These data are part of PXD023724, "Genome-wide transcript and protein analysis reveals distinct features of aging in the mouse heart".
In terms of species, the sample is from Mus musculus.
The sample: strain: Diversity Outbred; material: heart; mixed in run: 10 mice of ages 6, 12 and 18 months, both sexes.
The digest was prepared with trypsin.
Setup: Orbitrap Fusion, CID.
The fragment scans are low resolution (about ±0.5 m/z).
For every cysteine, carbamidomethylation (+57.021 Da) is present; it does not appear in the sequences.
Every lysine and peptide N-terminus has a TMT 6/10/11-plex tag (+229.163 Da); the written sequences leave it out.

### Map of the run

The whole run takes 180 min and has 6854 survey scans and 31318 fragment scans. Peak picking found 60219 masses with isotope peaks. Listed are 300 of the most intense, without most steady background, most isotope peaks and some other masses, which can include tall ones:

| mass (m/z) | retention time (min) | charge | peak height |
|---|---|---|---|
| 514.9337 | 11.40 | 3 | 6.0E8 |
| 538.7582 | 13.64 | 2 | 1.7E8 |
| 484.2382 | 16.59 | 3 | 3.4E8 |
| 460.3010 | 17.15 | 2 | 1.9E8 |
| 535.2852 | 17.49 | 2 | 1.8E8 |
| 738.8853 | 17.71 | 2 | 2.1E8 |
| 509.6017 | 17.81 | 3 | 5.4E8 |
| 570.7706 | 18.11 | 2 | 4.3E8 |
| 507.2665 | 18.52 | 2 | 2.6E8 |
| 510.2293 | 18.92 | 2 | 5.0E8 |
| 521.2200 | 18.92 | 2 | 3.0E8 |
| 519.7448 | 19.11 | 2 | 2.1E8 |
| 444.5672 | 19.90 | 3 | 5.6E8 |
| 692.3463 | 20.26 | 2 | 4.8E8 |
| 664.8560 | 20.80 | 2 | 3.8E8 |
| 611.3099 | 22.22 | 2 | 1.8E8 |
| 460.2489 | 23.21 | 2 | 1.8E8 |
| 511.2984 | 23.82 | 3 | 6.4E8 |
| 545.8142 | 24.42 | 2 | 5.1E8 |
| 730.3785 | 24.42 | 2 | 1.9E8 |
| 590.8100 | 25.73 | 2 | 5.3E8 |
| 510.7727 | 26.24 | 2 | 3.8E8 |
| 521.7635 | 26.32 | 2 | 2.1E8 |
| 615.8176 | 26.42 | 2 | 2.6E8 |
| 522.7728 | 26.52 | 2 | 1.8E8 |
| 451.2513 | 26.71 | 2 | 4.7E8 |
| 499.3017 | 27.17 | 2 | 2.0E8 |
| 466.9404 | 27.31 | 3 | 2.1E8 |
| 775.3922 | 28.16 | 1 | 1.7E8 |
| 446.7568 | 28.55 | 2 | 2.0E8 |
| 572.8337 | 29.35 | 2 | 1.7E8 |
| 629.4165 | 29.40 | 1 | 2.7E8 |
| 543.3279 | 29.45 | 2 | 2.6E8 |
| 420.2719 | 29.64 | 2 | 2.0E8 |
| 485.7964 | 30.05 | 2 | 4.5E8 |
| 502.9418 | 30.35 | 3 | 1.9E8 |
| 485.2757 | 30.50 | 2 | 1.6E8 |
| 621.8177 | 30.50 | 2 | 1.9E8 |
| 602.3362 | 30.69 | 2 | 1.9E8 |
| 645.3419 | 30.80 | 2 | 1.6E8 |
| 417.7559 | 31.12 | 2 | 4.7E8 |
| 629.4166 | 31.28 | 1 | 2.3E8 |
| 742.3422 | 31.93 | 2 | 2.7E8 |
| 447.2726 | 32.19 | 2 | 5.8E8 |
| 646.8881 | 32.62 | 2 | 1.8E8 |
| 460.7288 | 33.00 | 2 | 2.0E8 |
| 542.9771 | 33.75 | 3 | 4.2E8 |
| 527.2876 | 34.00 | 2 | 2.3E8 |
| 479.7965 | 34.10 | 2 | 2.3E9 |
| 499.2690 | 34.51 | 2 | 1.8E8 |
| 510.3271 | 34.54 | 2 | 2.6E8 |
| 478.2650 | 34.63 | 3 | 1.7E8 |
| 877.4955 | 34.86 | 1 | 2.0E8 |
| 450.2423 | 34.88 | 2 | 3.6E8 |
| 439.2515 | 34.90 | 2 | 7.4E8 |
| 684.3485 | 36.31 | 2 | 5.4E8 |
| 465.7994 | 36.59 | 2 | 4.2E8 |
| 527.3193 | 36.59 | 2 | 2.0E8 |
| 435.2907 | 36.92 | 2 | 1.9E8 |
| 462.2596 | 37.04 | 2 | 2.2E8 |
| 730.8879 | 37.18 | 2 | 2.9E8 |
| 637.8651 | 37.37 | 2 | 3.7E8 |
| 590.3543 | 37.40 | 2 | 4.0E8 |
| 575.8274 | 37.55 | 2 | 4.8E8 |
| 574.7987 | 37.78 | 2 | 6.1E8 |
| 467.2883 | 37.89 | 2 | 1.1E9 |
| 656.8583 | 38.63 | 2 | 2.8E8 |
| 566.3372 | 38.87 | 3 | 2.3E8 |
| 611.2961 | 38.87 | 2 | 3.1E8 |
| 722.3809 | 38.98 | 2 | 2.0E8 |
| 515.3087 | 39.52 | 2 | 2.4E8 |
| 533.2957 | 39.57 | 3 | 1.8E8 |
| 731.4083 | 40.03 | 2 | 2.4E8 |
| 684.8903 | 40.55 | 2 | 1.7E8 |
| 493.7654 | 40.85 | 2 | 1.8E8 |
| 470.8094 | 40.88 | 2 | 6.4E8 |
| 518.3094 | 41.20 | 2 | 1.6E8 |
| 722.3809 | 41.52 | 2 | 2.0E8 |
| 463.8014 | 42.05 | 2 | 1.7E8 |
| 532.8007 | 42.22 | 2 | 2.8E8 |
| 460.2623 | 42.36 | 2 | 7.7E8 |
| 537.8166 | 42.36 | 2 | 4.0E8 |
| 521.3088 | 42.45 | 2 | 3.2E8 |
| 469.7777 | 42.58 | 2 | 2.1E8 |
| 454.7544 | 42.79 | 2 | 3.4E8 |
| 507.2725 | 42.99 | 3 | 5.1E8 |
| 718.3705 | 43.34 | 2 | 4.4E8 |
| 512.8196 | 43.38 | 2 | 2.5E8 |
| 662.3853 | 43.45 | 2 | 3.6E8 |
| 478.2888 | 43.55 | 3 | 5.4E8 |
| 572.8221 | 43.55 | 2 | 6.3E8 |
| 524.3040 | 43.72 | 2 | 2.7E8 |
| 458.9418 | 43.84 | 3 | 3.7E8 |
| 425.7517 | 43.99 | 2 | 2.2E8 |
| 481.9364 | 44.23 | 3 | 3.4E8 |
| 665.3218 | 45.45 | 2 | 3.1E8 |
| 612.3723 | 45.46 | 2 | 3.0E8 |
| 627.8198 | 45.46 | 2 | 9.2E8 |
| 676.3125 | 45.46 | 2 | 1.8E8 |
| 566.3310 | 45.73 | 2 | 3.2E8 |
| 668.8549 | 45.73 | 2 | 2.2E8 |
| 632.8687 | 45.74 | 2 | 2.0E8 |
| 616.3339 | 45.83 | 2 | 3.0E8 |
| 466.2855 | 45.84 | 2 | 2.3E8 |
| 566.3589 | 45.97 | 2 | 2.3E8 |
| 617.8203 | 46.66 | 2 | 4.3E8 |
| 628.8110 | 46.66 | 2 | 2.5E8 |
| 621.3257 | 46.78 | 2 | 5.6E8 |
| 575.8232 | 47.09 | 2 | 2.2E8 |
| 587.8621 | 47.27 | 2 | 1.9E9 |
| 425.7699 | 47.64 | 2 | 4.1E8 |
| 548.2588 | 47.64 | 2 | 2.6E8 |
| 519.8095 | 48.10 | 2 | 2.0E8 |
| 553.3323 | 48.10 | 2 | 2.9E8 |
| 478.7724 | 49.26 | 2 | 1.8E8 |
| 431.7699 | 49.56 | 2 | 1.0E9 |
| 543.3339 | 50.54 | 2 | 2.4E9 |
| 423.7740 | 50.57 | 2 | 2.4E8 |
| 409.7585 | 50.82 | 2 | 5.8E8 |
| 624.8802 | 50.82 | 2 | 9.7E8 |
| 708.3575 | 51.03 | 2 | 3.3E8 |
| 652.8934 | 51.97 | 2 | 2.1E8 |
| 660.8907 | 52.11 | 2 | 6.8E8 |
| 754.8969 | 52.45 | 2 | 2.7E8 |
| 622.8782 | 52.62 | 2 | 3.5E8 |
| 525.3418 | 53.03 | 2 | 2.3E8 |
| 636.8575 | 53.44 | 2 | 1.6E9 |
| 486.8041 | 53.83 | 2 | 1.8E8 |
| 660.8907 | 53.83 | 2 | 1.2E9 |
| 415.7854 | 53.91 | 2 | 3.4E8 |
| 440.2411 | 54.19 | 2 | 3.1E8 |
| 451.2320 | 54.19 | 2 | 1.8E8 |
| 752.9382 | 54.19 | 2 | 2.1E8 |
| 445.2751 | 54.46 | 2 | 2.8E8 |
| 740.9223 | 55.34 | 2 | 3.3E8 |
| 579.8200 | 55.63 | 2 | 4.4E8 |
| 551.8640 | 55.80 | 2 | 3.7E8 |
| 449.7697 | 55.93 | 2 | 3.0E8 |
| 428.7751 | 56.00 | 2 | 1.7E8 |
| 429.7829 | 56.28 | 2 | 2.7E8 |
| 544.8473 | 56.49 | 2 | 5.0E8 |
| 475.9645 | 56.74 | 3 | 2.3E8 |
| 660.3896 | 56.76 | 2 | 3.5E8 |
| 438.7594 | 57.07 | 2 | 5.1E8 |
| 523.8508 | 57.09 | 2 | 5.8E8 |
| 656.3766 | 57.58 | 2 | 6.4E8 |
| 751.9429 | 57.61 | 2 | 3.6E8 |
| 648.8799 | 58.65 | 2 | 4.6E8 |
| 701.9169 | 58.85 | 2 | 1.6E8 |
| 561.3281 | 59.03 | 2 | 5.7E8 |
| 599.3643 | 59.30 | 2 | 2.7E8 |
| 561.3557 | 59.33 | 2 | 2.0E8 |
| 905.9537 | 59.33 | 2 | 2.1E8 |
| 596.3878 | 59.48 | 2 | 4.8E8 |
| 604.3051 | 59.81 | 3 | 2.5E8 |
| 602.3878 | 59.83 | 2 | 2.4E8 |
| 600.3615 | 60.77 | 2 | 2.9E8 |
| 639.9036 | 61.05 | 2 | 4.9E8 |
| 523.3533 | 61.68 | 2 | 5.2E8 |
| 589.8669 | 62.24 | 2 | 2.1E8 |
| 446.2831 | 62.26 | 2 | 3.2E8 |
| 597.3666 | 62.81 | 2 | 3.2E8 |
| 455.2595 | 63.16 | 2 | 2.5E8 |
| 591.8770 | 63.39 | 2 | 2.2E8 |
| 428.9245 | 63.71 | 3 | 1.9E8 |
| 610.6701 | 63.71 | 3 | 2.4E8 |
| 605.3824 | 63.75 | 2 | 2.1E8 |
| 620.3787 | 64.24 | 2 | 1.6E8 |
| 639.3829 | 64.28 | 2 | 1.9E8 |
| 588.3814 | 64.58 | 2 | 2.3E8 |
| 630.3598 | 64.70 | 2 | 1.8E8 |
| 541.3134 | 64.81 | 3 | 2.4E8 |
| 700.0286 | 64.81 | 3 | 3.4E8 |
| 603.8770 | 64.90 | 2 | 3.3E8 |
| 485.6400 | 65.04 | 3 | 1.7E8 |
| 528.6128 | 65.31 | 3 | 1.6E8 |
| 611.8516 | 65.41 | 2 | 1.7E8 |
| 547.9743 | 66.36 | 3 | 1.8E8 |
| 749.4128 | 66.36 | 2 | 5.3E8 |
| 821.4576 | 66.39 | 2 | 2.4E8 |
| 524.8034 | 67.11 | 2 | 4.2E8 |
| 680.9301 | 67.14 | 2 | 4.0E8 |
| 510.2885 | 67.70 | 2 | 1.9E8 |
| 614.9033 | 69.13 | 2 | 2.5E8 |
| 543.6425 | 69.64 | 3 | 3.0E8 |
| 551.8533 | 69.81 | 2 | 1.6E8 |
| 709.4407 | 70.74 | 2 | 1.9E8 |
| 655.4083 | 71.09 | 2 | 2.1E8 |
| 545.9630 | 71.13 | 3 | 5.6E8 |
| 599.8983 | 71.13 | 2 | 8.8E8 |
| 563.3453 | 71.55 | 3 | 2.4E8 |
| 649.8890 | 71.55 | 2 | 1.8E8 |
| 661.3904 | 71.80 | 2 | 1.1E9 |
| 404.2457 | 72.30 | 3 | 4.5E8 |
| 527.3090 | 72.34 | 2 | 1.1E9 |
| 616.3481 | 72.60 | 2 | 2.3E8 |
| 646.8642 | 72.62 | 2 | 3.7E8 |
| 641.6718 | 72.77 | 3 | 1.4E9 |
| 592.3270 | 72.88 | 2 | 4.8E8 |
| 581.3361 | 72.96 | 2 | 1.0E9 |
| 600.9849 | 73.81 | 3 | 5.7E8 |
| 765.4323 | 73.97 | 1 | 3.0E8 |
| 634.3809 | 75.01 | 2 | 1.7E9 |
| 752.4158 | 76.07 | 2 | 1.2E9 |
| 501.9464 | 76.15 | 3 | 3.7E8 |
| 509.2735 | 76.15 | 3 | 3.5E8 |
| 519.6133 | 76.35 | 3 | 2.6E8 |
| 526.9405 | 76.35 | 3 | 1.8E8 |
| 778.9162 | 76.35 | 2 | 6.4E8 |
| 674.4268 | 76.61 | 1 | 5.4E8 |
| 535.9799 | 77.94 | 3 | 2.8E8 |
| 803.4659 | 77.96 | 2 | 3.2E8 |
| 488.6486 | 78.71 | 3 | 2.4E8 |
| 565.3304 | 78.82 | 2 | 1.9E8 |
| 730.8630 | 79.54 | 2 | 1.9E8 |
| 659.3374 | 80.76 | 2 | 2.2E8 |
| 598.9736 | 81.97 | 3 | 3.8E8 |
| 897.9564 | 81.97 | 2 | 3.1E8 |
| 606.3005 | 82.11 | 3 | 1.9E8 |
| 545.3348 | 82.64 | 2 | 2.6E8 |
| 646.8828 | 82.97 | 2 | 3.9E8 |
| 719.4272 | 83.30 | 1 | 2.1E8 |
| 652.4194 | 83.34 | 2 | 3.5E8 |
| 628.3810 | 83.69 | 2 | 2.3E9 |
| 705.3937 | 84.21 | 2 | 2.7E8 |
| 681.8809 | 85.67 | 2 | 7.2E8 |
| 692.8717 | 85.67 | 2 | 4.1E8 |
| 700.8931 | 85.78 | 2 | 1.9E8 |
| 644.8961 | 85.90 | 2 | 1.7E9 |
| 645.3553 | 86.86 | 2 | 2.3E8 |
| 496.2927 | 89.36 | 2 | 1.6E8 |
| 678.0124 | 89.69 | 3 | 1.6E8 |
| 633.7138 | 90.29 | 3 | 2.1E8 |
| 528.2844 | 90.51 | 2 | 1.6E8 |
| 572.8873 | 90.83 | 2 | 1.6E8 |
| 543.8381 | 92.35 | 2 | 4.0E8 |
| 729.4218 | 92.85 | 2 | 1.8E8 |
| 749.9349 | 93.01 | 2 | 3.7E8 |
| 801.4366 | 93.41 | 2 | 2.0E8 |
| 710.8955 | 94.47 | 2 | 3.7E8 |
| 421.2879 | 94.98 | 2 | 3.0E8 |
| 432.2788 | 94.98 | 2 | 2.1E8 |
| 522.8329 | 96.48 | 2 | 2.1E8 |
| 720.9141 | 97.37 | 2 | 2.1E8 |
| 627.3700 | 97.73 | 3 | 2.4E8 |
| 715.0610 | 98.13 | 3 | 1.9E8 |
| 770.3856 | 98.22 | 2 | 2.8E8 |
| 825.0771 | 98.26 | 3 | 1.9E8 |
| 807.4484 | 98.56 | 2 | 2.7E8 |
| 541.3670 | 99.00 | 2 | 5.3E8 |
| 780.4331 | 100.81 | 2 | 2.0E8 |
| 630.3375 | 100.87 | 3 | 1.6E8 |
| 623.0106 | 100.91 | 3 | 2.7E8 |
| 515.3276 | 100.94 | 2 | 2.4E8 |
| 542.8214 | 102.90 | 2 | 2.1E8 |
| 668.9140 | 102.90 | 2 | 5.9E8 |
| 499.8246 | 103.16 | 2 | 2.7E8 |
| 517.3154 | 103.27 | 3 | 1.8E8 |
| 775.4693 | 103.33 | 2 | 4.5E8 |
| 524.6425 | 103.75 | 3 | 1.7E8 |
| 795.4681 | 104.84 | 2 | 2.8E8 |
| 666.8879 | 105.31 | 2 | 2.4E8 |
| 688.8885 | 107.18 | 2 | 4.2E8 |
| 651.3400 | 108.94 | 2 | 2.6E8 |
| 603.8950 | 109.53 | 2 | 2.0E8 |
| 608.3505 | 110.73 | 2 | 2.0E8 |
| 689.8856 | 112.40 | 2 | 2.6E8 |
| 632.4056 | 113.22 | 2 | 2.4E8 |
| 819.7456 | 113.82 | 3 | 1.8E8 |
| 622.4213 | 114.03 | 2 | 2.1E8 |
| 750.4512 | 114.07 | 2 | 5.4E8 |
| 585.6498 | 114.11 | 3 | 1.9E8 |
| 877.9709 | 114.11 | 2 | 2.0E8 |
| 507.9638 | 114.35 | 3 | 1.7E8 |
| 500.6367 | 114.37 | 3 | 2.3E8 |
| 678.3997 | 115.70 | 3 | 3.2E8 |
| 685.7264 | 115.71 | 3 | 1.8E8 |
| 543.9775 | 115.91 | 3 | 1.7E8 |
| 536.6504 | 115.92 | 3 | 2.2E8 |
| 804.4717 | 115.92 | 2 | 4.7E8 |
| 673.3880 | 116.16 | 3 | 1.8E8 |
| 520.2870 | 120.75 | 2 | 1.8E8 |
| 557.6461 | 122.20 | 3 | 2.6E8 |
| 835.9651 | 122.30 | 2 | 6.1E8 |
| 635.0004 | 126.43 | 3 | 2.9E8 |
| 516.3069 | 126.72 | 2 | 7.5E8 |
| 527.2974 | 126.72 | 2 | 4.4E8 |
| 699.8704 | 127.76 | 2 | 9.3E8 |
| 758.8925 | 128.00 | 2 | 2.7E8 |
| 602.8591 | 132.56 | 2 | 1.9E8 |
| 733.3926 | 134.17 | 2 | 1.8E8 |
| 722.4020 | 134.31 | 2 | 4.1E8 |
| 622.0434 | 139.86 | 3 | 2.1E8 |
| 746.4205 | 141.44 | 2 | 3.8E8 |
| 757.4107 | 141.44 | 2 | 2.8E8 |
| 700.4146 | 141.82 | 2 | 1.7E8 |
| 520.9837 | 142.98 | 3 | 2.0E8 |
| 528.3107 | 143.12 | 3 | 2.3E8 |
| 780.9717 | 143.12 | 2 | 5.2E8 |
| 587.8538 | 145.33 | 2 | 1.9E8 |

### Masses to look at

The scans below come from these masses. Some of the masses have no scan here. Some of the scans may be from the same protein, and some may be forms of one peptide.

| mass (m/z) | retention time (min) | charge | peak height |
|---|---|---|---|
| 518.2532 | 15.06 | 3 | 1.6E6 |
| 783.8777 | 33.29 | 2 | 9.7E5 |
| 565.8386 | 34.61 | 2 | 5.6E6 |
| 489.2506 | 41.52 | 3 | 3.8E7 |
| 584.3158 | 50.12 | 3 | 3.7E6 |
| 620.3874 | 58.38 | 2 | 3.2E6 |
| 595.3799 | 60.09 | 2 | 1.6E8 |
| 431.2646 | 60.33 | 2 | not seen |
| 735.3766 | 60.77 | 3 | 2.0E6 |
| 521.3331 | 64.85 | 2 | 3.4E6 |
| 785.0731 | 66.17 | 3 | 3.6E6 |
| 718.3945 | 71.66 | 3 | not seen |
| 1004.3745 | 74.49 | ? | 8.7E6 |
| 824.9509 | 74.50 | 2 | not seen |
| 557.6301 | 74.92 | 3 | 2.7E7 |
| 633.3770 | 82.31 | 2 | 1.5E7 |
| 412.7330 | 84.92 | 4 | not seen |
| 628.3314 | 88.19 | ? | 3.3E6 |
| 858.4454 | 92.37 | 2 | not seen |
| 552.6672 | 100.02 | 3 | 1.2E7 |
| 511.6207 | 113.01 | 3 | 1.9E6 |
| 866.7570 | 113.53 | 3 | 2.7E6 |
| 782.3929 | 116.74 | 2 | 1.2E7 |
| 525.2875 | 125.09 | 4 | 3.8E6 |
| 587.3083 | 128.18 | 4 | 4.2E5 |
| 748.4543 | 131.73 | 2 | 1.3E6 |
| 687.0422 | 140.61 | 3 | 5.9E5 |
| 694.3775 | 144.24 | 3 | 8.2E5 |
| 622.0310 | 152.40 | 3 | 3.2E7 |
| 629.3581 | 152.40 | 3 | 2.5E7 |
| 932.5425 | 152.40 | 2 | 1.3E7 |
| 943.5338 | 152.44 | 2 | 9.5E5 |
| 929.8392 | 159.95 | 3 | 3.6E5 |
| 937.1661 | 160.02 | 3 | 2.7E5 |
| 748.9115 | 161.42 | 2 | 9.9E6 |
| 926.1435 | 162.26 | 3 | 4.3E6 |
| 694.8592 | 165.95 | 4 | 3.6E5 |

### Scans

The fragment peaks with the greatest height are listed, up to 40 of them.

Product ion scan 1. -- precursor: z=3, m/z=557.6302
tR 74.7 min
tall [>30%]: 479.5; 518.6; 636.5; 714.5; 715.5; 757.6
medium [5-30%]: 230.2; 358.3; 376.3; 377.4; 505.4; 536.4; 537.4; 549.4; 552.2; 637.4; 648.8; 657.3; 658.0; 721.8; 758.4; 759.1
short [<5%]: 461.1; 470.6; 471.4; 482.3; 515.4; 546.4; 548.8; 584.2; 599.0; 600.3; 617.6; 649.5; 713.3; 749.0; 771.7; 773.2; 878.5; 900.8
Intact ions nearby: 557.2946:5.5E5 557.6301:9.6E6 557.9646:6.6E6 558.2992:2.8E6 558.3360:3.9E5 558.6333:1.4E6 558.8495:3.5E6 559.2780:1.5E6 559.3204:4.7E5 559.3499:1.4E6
Interpreted peaks: no assignments
Call: not identified

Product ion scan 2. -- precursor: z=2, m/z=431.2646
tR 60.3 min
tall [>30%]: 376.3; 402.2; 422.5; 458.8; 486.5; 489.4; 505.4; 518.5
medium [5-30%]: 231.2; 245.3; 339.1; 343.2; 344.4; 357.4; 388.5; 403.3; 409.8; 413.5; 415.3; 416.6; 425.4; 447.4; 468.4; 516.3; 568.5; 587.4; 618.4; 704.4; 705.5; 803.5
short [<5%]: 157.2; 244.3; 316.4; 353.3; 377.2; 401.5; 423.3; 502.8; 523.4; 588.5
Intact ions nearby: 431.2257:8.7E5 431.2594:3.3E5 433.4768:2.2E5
Interpreted peaks: no assignments
Call: not identified

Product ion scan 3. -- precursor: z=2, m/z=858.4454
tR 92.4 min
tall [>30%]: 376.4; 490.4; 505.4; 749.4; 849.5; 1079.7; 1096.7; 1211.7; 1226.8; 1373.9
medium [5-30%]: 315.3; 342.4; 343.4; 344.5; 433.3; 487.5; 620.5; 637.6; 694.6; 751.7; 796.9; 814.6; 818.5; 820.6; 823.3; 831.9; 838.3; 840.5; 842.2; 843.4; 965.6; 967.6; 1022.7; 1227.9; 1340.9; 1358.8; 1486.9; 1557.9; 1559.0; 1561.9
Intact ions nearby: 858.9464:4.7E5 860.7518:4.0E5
Interpreted peaks:
y1 376.4
y2 505.4
y3 620.5
y4 749.4
y6 965.6
y7 1022.7
y8 1079.7
y9 1226.8
y10 1373.9
b1 343.4
b2 490.4
b3 637.6
b4 694.6
b5 751.7
b7 967.6
b8 1096.7
b9 1211.7
b10 1340.9
y2-H2O 487.5
b6-H2O 820.6
a1 315.3
parent-H2O^2 849.5
y9+i 1227.9
Call: IFFGGSEEDEK
Est. probability: 99%

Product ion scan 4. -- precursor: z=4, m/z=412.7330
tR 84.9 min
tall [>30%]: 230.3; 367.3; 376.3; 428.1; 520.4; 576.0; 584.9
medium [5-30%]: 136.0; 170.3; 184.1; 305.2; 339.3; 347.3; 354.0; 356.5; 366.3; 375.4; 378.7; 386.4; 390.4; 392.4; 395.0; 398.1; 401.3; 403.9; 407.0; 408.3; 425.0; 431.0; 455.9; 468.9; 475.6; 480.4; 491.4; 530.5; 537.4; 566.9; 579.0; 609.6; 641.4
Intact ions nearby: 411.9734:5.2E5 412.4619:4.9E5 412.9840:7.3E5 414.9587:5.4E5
Interpreted peaks: no assignments
Call: unidentified

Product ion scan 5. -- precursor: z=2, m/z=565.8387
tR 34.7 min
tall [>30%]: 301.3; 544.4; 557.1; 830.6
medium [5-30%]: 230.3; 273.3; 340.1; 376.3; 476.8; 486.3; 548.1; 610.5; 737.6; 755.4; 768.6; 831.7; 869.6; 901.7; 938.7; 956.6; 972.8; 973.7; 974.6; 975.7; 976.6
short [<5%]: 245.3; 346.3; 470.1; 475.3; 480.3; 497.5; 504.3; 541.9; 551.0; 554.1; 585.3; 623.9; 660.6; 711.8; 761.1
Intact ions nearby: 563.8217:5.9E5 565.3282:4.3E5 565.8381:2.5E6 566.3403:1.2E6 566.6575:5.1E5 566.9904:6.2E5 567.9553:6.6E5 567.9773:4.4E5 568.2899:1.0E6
Interpreted peaks:
y8 830.6
b1 301.3
b3 497.5
b4 610.5
b6 768.6
b7 869.6
b8 956.6
y2-NH3 245.3
y3-NH3 346.3
y5-NH3 504.3
b8-H2O 938.7
a1 273.3
parent-H2O^2 557.1
y8+i 831.7
Call: APVLSATSR
Est. probability: 99%

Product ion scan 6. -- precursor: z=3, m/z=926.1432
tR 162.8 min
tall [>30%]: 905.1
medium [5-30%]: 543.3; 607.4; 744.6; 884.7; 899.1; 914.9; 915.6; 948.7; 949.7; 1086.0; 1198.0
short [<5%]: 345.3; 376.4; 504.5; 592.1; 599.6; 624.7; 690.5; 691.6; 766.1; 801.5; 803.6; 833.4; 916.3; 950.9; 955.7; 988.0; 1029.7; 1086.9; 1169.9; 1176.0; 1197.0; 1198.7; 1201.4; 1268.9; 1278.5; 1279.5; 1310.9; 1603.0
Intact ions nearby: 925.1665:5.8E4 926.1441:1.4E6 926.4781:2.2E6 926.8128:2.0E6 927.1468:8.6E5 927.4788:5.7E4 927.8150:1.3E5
Interpreted peaks: no assignments
Call: not identified

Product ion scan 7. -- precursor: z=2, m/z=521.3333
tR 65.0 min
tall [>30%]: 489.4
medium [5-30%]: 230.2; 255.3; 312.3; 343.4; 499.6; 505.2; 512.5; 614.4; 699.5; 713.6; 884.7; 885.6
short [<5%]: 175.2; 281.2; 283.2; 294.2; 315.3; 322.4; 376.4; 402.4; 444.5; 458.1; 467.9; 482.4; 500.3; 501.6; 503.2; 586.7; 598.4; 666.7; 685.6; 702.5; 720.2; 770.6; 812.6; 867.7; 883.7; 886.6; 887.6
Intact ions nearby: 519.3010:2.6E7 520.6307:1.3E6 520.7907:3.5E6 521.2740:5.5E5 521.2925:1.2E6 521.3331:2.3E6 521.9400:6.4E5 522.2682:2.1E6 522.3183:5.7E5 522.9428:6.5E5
Interpreted peaks:
y1 175.2
y6 598.4
y7 699.5
b1 343.4
b2 444.5
b4 614.4
b5 713.6
b6 770.6
b7 867.7
y2-NH3 255.3
y3-NH3 312.3
a1 315.3
a5 685.6
parent-H2O^2 512.5
Call: ITGLVGPR
Est. probability: 99%

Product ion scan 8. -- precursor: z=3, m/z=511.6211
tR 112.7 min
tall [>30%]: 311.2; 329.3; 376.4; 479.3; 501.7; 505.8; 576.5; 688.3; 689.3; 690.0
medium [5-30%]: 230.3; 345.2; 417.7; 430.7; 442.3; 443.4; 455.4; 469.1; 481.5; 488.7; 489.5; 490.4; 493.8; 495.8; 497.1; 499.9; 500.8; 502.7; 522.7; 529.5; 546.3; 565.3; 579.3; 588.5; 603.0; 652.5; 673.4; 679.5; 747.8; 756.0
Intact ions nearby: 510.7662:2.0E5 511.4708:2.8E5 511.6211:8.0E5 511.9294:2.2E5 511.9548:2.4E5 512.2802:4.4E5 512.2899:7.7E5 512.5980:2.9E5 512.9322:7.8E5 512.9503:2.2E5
Interpreted peaks:
y1 376.4
y2 489.5
y3 576.5
y5^2 430.7
y7^2 546.3
y8^2 603.0
b1 329.3
b2 442.3
b4 673.4
b6^2 479.3
b8^2 579.3
parent-H2O^3 505.8
b2+i 443.4
Call: VIACFDSLK and a sodium ion in place of a proton (+21.982 Da), position not fixed by the fragments
Est. probability: 90%

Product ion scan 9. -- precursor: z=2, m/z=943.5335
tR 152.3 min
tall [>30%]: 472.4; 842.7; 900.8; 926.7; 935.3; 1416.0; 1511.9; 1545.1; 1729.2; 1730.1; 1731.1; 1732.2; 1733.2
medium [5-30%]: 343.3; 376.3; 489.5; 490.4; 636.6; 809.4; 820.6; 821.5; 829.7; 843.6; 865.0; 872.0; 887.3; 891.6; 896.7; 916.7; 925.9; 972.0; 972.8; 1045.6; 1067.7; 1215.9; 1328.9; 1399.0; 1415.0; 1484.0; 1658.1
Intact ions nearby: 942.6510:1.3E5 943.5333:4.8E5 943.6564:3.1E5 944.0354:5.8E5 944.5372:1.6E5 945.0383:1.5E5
Interpreted peaks:
y1 376.3
y2 489.5
y3 636.6
y5 820.6
y10 1415.0
b1 343.3
b2 472.4
Call: IESLNEEIAFLK + a sodium ion in place of a proton (+21.982 Da) (site open)
Est. probability: 90%

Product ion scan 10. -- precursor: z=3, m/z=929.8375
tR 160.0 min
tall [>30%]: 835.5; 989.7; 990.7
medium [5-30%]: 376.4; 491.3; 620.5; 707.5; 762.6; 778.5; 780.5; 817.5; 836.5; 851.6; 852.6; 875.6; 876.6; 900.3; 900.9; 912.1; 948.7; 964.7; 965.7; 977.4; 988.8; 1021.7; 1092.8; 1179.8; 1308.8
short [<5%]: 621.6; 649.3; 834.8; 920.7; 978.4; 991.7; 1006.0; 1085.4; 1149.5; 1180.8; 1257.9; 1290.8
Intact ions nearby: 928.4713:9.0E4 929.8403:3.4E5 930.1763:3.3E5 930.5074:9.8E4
Interpreted peaks:
y1 376.4
y3 620.5
y4 707.5
y5 778.5
y6 835.5
y7 948.7
y14^2 851.6
y15^2 900.3
b4 649.3
b5 762.6
b6 875.6
b7 989.7
b15^2 920.7
b16^2 977.4
y6-H2O 817.5
y2 or b2 491.3
y3+i 621.6
y6+i 836.5
b6+i 876.6
b7+i 990.7
Call: NFSAIINPPQACILAIGASEDK
Est. probability: 99%

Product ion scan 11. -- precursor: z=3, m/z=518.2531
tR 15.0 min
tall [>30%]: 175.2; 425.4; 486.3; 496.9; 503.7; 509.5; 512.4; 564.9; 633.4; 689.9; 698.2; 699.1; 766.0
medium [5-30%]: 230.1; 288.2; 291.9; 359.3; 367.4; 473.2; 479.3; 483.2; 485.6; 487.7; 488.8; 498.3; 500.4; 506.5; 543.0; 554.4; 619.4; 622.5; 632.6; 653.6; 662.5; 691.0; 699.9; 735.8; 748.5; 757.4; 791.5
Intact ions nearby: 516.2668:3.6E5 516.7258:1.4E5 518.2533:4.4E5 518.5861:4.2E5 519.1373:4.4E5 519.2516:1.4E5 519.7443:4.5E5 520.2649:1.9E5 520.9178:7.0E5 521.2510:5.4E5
Interpreted peaks:
y1 175.2
y2 288.2
y3 425.4
y7^2 486.3
b1 367.4
b3^2 291.9
b7^2 564.9
b8^2 633.4
b9^2 689.9
a3 554.4
parent-H2O^3 512.4
Call: HTNYTMEHIR, carrying a sodium ion in place of a proton (+21.982 Da) at an undetermined site
Est. probability: 60%
Alternative assignments: HTNYTMEHLR with a sodium ion in place of a proton (+21.982 Da); the site is not settled (prob. 25%)

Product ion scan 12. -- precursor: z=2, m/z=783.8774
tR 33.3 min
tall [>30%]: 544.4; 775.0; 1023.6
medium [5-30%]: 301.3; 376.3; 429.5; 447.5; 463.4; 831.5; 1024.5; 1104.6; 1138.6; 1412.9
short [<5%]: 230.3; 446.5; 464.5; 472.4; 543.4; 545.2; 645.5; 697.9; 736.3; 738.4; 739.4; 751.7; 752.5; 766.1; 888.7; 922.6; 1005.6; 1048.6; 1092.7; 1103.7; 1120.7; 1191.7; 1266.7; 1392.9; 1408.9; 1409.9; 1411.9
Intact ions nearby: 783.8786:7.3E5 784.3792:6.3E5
Interpreted peaks:
y7 736.3
y8 922.6
y9 1023.6
y10 1138.6
y11 1266.7
b1 301.3
b2 429.5
b3 544.4
b4 645.5
b5 831.5
b7 1048.6
b11 1392.9
y9-H2O 1005.6
y10-H2O 1120.7
parent-H2O^2 775.0
b3+i 545.2
y9+i 1024.5
Call: AQN(+0.98)TWGCGSSLR
Est. probability: 98%

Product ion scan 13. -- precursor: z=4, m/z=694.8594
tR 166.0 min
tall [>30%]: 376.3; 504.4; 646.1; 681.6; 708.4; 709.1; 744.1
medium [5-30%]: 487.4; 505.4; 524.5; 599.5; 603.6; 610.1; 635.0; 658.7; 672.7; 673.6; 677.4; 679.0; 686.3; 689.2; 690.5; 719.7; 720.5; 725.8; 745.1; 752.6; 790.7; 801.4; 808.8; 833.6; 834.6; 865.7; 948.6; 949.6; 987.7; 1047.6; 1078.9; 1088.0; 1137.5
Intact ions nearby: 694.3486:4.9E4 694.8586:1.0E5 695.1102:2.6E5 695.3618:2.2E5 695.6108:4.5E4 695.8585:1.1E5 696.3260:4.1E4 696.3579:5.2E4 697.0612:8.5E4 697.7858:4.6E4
Interpreted peaks: no assignments
Call: unassigned

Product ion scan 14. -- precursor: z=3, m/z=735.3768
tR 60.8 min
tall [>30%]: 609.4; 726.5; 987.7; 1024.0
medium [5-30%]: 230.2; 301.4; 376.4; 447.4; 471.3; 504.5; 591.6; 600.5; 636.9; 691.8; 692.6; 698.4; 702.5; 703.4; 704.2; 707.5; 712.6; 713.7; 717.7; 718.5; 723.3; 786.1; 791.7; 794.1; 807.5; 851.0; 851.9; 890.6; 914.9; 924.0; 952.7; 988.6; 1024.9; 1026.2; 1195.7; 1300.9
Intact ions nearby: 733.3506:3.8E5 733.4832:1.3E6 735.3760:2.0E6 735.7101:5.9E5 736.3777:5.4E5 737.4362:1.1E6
Interpreted peaks:
y1 376.4
y2 504.5
y3 591.6
y5 791.7
y9 1195.7
y15^2 924.0
y16^2 952.7
b1 301.4
b3 471.3
b11 1300.9
b12^2 707.5
b15^2 851.0
y4-H2O 702.5
y4-NH3 703.4
b12-H2O^2 698.4
b16^2 or y15-H2O^2 914.9
y4-NH3+i 704.2
Call: AGLEQGSDAGYLAESQK plus a sodium ion in place of a proton (+21.982 Da), site not determined
Est. probability: 90%

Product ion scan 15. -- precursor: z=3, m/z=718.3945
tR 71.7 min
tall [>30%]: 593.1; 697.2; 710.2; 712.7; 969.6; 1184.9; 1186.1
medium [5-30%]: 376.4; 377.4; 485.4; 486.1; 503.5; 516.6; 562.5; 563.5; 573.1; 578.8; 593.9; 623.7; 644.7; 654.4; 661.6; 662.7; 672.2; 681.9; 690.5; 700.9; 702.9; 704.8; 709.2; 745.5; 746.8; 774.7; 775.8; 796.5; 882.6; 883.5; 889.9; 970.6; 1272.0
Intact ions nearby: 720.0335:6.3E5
Interpreted peaks:
y1 376.4
y2 562.5
y3 661.6
y4 774.7
y8 1184.9
y8^2 593.1
y9 1272.0
b7 745.5
b8 882.6
b9 969.6
b9^2 485.4
b13^2 690.5
b15^2 796.5
b16^2 889.9
parent-H2O^3 712.7
y4+i 775.8
b9+i 970.6
Call: ASGAGATHSPPTDLVWK
Est. probability: 99%

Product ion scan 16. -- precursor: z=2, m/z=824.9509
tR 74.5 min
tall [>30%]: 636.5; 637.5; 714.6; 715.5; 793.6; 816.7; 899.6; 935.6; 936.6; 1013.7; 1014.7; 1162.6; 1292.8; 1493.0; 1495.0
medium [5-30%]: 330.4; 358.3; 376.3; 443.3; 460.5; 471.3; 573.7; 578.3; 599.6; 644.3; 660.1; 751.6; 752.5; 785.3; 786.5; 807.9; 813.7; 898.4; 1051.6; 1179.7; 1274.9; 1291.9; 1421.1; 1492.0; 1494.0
Interpreted peaks:
y1 376.3
y3 636.5
y4 751.6
y6 935.6
y9 1291.9
b1 358.3
b2 471.3
b3 599.6
b4 714.6
b7 1013.7
a1 330.4
a2 443.3
y3+i 637.5
Call: QIQDAIDMEK
Est. probability: 99%

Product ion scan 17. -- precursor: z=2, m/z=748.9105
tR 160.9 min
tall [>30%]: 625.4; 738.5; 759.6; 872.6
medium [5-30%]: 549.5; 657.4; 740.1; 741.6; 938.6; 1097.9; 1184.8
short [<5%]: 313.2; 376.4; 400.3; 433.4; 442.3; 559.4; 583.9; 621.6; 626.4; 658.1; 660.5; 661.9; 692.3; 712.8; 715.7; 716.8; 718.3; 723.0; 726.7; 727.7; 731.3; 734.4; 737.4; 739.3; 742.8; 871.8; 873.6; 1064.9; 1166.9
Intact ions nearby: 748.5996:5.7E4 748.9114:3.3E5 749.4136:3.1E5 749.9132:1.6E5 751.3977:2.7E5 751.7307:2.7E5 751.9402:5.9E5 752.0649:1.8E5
Interpreted peaks:
y2 313.2
y3 400.3
y6 625.4
y7 738.5
y9 938.6
b3 559.4
b4 660.5
b5 759.6
b6 872.6
b9 1097.9
b10 1184.8
b2-H2O 442.3
b5-H2O 741.6
b10-H2O 1166.9
parent-H2O^2 740.1
y6+i 626.4
y7+i 739.3
b6+i 873.6
Call: ETVTVLPGASFF
Est. probability: 99%

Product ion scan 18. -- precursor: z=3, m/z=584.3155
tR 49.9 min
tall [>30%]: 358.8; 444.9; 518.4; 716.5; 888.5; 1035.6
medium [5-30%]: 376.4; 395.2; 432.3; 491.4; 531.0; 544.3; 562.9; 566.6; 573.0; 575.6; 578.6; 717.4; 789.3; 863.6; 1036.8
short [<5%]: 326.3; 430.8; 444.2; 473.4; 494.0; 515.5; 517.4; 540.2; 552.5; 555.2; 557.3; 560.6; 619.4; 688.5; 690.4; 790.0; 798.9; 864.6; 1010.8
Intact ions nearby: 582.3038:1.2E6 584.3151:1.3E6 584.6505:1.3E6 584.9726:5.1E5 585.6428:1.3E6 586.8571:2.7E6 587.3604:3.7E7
Interpreted peaks:
y1 376.4
y2 491.4
y3 619.4
y4 716.5
y4^2 358.8
y5 863.6
y5^2 432.3
b5^2 395.2
b6 888.5
b6^2 444.9
b7 1035.6
b7^2 518.4
b8^2 566.6
b10^2 688.5
parent-H2O^3 578.6
y4+i 717.4
y5+i 864.6
b7+i 1036.8
Call: NTETNVFPQDK
Est. probability: 99%

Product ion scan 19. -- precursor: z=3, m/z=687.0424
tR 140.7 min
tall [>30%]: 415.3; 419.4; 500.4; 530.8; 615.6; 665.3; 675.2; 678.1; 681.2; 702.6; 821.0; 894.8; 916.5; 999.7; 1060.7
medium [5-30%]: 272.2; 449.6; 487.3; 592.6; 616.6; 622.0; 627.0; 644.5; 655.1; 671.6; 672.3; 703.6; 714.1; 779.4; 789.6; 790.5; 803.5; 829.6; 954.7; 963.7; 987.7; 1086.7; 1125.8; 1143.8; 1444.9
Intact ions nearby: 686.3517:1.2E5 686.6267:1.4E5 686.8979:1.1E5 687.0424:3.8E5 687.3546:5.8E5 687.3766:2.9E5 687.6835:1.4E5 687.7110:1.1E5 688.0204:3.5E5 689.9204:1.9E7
Interpreted peaks:
y2 272.2
y3 419.4
y5 615.6
y6 702.6
y7 789.6
y9 999.7
y10 1086.7
y11 1143.8
y13^2 672.3
b3 415.3
b7 803.5
b8 916.5
b9^2 487.3
b10 1060.7
b10^2 530.8
b14 1444.9
b16^2 821.0
b17^2 894.8
b12-H2O^2 627.0
b14-H2O^2 714.1
y9^2 or y4-H2O 500.4
parent-H2O^3 681.2
y5+i 616.6
y6+i 703.6
Call: GGAPGFSLGSPLSSPVFPR
Est. probability: 99%

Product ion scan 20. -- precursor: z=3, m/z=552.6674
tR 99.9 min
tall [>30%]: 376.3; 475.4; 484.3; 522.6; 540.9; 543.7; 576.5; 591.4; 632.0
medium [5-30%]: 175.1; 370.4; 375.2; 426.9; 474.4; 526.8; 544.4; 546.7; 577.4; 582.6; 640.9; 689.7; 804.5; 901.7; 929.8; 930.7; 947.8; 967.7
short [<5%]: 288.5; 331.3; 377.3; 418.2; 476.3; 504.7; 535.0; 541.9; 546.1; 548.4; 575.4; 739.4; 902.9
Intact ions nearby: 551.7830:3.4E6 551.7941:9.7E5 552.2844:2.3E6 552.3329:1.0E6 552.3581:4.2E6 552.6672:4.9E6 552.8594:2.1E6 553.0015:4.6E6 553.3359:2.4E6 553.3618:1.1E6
Interpreted peaks:
y1 376.3
y2 475.4
y3 576.5
y4 689.7
y5 804.5
b4 739.4
b4^2 370.4
b5^2 426.9
b6 967.7
b6^2 484.3
b7^2 540.9
b8^2 591.4
b9^2 640.9
b8-H2O^2 582.6
b9-H2O^2 632.0
parent-H2O^3 546.7
y1+i 377.3
y2+i 476.3
y3+i 577.4
Call: HLMQLDITVK
Est. probability: 99%

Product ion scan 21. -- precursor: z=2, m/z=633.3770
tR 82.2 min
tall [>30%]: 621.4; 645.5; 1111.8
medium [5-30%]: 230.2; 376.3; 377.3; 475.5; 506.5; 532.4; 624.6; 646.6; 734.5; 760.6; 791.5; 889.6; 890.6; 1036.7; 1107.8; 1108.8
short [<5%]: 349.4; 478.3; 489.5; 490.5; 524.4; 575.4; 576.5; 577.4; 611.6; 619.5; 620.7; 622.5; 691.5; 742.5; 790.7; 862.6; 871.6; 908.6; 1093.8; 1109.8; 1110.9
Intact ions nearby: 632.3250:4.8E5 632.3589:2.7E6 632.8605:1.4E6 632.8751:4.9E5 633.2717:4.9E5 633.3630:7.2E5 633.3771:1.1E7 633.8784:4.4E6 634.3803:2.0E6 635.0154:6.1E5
Interpreted peaks:
y1 376.3
y2 475.5
y3 532.4
y4 645.5
y5 760.6
y6 889.6
b1 377.3
b2 506.5
b3 621.4
b4 734.5
b5 791.5
b6 890.6
y5-H2O 742.5
y6-H2O 871.6
a1 349.4
a2 478.3
a6 862.6
parent-H2O^2 624.6
b3+i 622.5
y4+i 646.6
Call: FEDLGVK
Est. probability: 99%

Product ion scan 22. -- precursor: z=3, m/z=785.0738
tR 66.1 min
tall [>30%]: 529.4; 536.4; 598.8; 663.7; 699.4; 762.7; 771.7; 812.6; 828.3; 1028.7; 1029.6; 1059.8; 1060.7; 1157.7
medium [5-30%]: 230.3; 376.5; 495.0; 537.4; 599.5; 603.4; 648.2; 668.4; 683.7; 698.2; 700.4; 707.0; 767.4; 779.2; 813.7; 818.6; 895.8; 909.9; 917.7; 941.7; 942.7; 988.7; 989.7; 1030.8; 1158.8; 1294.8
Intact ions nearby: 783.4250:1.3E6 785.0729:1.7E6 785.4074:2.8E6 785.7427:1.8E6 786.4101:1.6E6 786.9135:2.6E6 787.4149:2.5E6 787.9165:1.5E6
Interpreted peaks:
y1 376.5
y2 536.4
y3 699.4
y4 812.6
y5 941.7
y6 1028.7
y7 1157.7
y8 1294.8
y8^2 648.2
y9^2 683.7
b3 529.4
b6 818.6
b7 917.7
b8 988.7
b8^2 495.0
b9 1059.8
b10^2 598.8
b11^2 663.7
b12^2 707.0
b13^2 771.7
b14^2 828.3
b15^2 909.9
b12-H2O^2 698.2
b13-H2O^2 762.7
parent-H2O^3 779.2
y2+i 537.4
y3+i 700.4
y4+i 813.7
y5+i 942.7
y6+i 1029.6
b9+i 1060.7
y7+i 1158.8
Call: ALDSTTVAAHESEIYCK
Est. probability: 99%

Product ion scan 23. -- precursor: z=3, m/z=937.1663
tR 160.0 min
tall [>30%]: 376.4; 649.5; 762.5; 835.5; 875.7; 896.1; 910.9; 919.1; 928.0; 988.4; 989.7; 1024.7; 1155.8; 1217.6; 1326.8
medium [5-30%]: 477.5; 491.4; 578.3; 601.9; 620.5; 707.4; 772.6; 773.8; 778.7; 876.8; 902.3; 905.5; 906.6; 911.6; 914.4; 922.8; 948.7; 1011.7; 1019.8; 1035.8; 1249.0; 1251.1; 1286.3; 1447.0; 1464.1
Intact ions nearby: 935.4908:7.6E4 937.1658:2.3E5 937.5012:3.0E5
Interpreted peaks: no assignments
Call: not identified

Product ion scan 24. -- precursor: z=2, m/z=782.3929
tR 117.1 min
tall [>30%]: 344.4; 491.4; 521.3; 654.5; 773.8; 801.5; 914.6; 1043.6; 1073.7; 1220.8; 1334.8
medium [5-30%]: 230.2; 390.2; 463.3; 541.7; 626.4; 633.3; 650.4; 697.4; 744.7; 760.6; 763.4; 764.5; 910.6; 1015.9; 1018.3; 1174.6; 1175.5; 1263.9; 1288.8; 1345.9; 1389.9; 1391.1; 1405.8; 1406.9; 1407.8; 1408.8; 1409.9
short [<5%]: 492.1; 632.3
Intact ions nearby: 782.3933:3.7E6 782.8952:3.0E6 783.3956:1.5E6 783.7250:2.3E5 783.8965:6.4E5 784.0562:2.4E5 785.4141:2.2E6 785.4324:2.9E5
Interpreted peaks:
y3 390.2
y4 521.3
y5 650.4
y6 763.4
y7 910.6
y8 1073.7
y9 1220.8
b1 344.4
b2 491.4
b3 654.5
b4 801.5
b5 914.6
b6 1043.6
b7 1174.6
b8 1288.8
b9 1389.9
y5-H2O 632.3
y5-NH3 633.3
a2 463.3
a3 626.4
a6 1015.9
parent-H2O^2 773.8
y6+i 764.5
b7+i 1175.5
b9+i 1391.1
Call: NFYFLEMNTR
Est. probability: 99%

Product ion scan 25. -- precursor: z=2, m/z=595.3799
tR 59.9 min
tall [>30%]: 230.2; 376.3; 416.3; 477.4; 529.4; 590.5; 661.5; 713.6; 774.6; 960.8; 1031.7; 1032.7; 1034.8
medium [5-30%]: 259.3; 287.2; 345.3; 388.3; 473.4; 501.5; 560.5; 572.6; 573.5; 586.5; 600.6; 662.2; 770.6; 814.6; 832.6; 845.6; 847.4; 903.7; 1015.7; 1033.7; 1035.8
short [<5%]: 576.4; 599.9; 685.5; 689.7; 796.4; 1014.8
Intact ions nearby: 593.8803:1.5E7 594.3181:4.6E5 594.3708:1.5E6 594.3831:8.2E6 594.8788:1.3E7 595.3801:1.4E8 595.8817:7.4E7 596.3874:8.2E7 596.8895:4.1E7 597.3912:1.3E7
Interpreted peaks:
y1 376.3
y2 477.4
y3 590.5
y4 661.5
y5 774.6
y6 903.7
b1 287.2
b2 416.3
b3 529.4
b4 600.6
b5 713.6
b6 814.6
y3-NH3 573.5
a1 259.3
a2 388.3
a3 501.5
a5 685.5
parent-H2O^2 586.5
Call: GELALTK
Est. probability: 99%

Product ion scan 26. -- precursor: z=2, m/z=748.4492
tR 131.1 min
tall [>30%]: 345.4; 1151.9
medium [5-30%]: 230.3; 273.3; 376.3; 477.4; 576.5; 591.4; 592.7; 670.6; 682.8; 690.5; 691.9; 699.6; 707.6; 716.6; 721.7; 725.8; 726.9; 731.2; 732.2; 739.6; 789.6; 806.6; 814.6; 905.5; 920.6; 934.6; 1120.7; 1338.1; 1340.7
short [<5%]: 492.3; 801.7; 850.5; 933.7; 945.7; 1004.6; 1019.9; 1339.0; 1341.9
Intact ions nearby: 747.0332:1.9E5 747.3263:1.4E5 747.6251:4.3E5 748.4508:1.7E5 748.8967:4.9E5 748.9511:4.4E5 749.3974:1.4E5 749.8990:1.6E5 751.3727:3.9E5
Interpreted peaks:
y1 376.3
y2 477.4
y3 576.5
y4 707.6
y5 806.6
y6 905.5
y7 1004.6
y8 1151.9
b1 345.4
b2 492.3
b3 591.4
b4 690.5
b6 920.6
b7 1019.9
b8 1120.7
b5 or y5-NH3 789.6
parent-H2O^2 739.6
Call: N(+0.98)FVVVMVTK
Est. probability: 99%

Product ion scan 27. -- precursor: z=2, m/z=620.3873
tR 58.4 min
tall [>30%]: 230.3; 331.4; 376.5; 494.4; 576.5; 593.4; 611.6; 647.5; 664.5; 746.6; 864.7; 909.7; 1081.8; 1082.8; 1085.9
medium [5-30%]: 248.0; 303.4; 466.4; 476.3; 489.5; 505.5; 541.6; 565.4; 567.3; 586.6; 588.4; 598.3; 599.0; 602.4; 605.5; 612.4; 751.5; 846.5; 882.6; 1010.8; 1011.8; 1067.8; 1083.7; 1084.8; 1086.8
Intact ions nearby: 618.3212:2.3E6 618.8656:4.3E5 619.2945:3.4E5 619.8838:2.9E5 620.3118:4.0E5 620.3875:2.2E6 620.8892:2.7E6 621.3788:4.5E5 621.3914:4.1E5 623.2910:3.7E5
Interpreted peaks:
y1 376.5
y2 489.5
y3 576.5
y4 647.5
y5 746.6
y6 909.7
b1 331.4
b2 494.4
b3 593.4
b4 664.5
b5 751.5
b6 864.7
b2-H2O 476.3
a1 303.4
a2 466.4
a3 565.4
parent-H2O^2 611.6
Call: TYVASLK
Est. probability: 99%

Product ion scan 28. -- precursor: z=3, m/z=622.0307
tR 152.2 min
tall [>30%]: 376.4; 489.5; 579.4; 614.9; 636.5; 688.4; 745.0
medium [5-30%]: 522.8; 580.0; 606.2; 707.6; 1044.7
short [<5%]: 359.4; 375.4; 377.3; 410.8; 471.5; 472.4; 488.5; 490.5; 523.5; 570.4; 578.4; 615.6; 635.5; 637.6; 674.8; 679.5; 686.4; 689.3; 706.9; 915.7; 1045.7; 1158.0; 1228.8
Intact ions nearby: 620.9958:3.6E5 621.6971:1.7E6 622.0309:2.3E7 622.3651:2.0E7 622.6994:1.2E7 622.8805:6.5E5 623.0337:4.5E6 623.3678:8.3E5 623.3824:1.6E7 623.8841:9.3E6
Relative to scan 9, this peptide measures about 21.98 Da lighter. Shared peaks include that scan's y1, y2 and y3.
Interpreted peaks:
y1 376.4
y2 489.5
y3 636.5
y4 707.6
b6 915.7
b7 1044.7
b7^2 522.8
b8^2 579.4
b9 1228.8
b9^2 614.9
b10^2 688.4
b11^2 745.0
y2-H2O 471.5
b8-H2O^2 570.4
y1+i 377.3
y2+i 490.5
y3+i 637.6
b7+i 1045.7
Call: IESLNEEIAFLK
Est. probability: 85%
Alternative assignments: VESLQEEIAFLK (prob. 15%)

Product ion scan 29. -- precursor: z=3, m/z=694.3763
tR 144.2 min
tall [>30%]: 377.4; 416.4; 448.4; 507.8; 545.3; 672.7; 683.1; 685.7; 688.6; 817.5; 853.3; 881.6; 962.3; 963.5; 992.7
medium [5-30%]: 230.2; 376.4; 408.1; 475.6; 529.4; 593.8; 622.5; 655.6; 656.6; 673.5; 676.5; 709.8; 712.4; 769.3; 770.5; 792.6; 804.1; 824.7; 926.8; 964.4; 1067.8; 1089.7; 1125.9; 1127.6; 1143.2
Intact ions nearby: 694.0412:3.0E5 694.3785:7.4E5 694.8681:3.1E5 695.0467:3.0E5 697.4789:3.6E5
Interpreted peaks:
y1 376.4
y2 475.6
y3 622.5
y6 992.7
y9^2 656.6
y11^2 769.3
y12^2 817.5
y13^2 853.3
b1 377.4
b2 448.4
b5 770.5
b8 1089.7
b8^2 545.3
b9^2 593.8
b12^2 804.1
parent-H2O^3 688.6
Call: FAPPQPAEPWSFVK with a sodium ion in place of a proton (+21.982 Da); the site is not settled
Est. probability: 90%

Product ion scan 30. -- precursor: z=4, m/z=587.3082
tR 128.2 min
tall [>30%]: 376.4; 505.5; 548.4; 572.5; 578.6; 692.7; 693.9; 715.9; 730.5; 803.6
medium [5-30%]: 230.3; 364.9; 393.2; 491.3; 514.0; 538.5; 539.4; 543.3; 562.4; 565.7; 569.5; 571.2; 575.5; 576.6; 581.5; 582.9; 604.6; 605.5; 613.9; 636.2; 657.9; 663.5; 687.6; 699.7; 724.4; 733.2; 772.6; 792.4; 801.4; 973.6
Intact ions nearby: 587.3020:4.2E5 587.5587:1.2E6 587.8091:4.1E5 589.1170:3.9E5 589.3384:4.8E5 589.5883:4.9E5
Interpreted peaks:
y1 376.4
y2 543.3
y9^2 613.9
y10^2 687.6
y11^2 715.9
y12^2 772.6
y13^2 801.4
b2 491.3
b3 548.4
b6 803.6
b8 973.6
Call: NFGPTGIGFGGLTQQVEK with a calcium ion in place of two protons (+37.947 Da) (unlocalised)
Est. probability: 90%

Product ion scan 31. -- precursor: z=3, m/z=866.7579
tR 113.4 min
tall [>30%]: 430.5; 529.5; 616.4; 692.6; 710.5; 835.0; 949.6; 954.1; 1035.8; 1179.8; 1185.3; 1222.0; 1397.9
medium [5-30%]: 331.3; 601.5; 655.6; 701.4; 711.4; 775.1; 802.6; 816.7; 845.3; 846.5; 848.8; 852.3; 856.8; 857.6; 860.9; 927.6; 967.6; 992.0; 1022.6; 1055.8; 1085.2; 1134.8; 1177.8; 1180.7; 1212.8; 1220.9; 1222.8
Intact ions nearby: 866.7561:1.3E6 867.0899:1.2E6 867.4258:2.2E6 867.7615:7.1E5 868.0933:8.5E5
Interpreted peaks:
y5 616.4
y7 802.6
y8 949.6
y12 1397.9
y17^2 954.1
y18^2 1035.8
y19^2 1085.2
y20^2 1134.8
b1 331.3
b2 430.5
b3 529.5
b4 692.6
b7 967.6
b9^2 601.5
b11^2 701.4
b12^2 775.1
b15^2 927.6
b16^2 992.0
b20^2 1212.8
y14^2 or b13-H2O^2 816.7
parent-H2O^3 860.9
Call: TVVYSTSPDISFTFGEQNQAR with a sodium ion in place of a proton (+21.982 Da); the site is not settled
Est. probability: 40%
Alternative assignments: other (prob. 60%)

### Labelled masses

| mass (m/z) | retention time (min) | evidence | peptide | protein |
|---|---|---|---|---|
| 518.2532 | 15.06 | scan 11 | HTNYTMEHIR, carrying a sodium ion in place of a proton (+21.982 Da) at an undetermined site (I or L uncertain) | Actn2 (or a close relative) |
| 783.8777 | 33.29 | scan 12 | AQN(+0.98)TWGCGSSLR | Lmna |
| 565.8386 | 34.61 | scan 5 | APVLSATSR | Uqcrfs1 |
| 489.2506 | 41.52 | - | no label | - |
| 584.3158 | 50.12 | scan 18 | NTETNVFPQDK | Lifr |
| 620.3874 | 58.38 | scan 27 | TYVASLK | Nceh1 |
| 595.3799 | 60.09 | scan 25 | GELALTK | Hadha (or a close relative) |
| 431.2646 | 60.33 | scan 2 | no label | - |
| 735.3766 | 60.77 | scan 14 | AGLEQGSDAGYLAESQK with a sodium ion in place of a proton (+21.982 Da); the site is not settled | Hadha |
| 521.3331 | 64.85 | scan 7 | ITGLVGPR | Lifr |
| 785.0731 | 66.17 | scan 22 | ALDSTTVAAHESEIYCK | Csrp3 |
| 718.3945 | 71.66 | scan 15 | ASGAGATHSPPTDLVWK | Lmna |
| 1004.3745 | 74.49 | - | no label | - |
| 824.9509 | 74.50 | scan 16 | QIQDAIDMEK | Atp5pb |
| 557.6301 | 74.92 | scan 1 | no label | - |
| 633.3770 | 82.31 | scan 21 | FEDLGVK | Hadha |
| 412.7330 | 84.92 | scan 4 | no label | - |
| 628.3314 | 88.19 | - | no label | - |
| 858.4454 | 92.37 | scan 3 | IFFGGSEEDEK | Tmem65 |
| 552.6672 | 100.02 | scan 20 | HLMQLDITVK | Ndufa6 |
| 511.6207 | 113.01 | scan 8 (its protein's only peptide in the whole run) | VIACFDSLK with a sodium ion in place of a proton (+21.982 Da); the site is not settled | Mbnl1 (or a close relative) (rests on one peptide) |
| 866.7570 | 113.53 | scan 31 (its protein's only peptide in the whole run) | TVVYSTSPDISFTFGEQNQAR plus a sodium ion in place of a proton (+21.982 Da), site not determined (only a guess) | Art3, if the peptide is right (rests on one peptide) |
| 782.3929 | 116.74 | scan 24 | NFYFLEMNTR | Pcca |
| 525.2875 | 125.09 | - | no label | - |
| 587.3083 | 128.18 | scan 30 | NFGPTGIGFGGLTQQVEK and a calcium ion in place of two protons (+37.947 Da), position not fixed by the fragments | Csrp3 |
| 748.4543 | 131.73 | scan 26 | N(+0.98)FVVVMVTK | Rad23b (or a close relative) |
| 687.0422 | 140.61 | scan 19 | GGAPGFSLGSPLSSPVFPR | Des |
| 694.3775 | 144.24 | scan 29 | FAPPQPAEPWSFVK and a sodium ion in place of a proton (+21.982 Da), position not fixed by the fragments | Ces1c (or a close relative) |
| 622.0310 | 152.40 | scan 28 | IESLNEEIAFLK | Des |
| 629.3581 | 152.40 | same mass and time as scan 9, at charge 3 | IESLNEEIAFLK plus a sodium ion in place of a proton (+21.982 Da), site not determined | Des |
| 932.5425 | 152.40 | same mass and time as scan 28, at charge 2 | IESLNEEIAFLK | Des |
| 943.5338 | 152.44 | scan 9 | IESLNEEIAFLK, carrying a sodium ion in place of a proton (+21.982 Da) at an undetermined site | Des |
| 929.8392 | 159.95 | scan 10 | NFSAIINPPQACILAIGASEDK | Dlat |
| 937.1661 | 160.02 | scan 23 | no label | - |
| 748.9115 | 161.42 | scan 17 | ETVTVLPGASFF | Oxct1 |
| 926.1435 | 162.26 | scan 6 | no label | - |
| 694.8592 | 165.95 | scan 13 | no label | - |

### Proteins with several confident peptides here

- Scans 7 and 18: 2 peptides of Leukemia inhibitory factor receptor (Lifr, P42703). These scans cover residues 244-254 and 353-360 of its 1092 residues.
- Scans 9, 19 and 28: 2 peptides of Desmin (Des, P31001). These scans cover residues 19-37 and 228-239 of its 469 residues.
- Scans 12 and 15: 2 peptides of Prelamin-A/C (Lmna, P48678). These scans cover residues 499-527 of its 665 residues.
- Scans 14, 21 and 25: 3 peptides of Trifunctional enzyme subunit alpha, mitochondrial (Hadha, Q8BMS1). These scans cover residues 310-326, 328-334 and 449-455 of its 763 residues. 1 of the peptides could also come from a close relative.
- Scans 22 and 30: 2 peptides of Cysteine and glycine-rich protein 3 (Csrp3, P50462). These scans cover residues 43-59 and 175-192 of its 194 residues.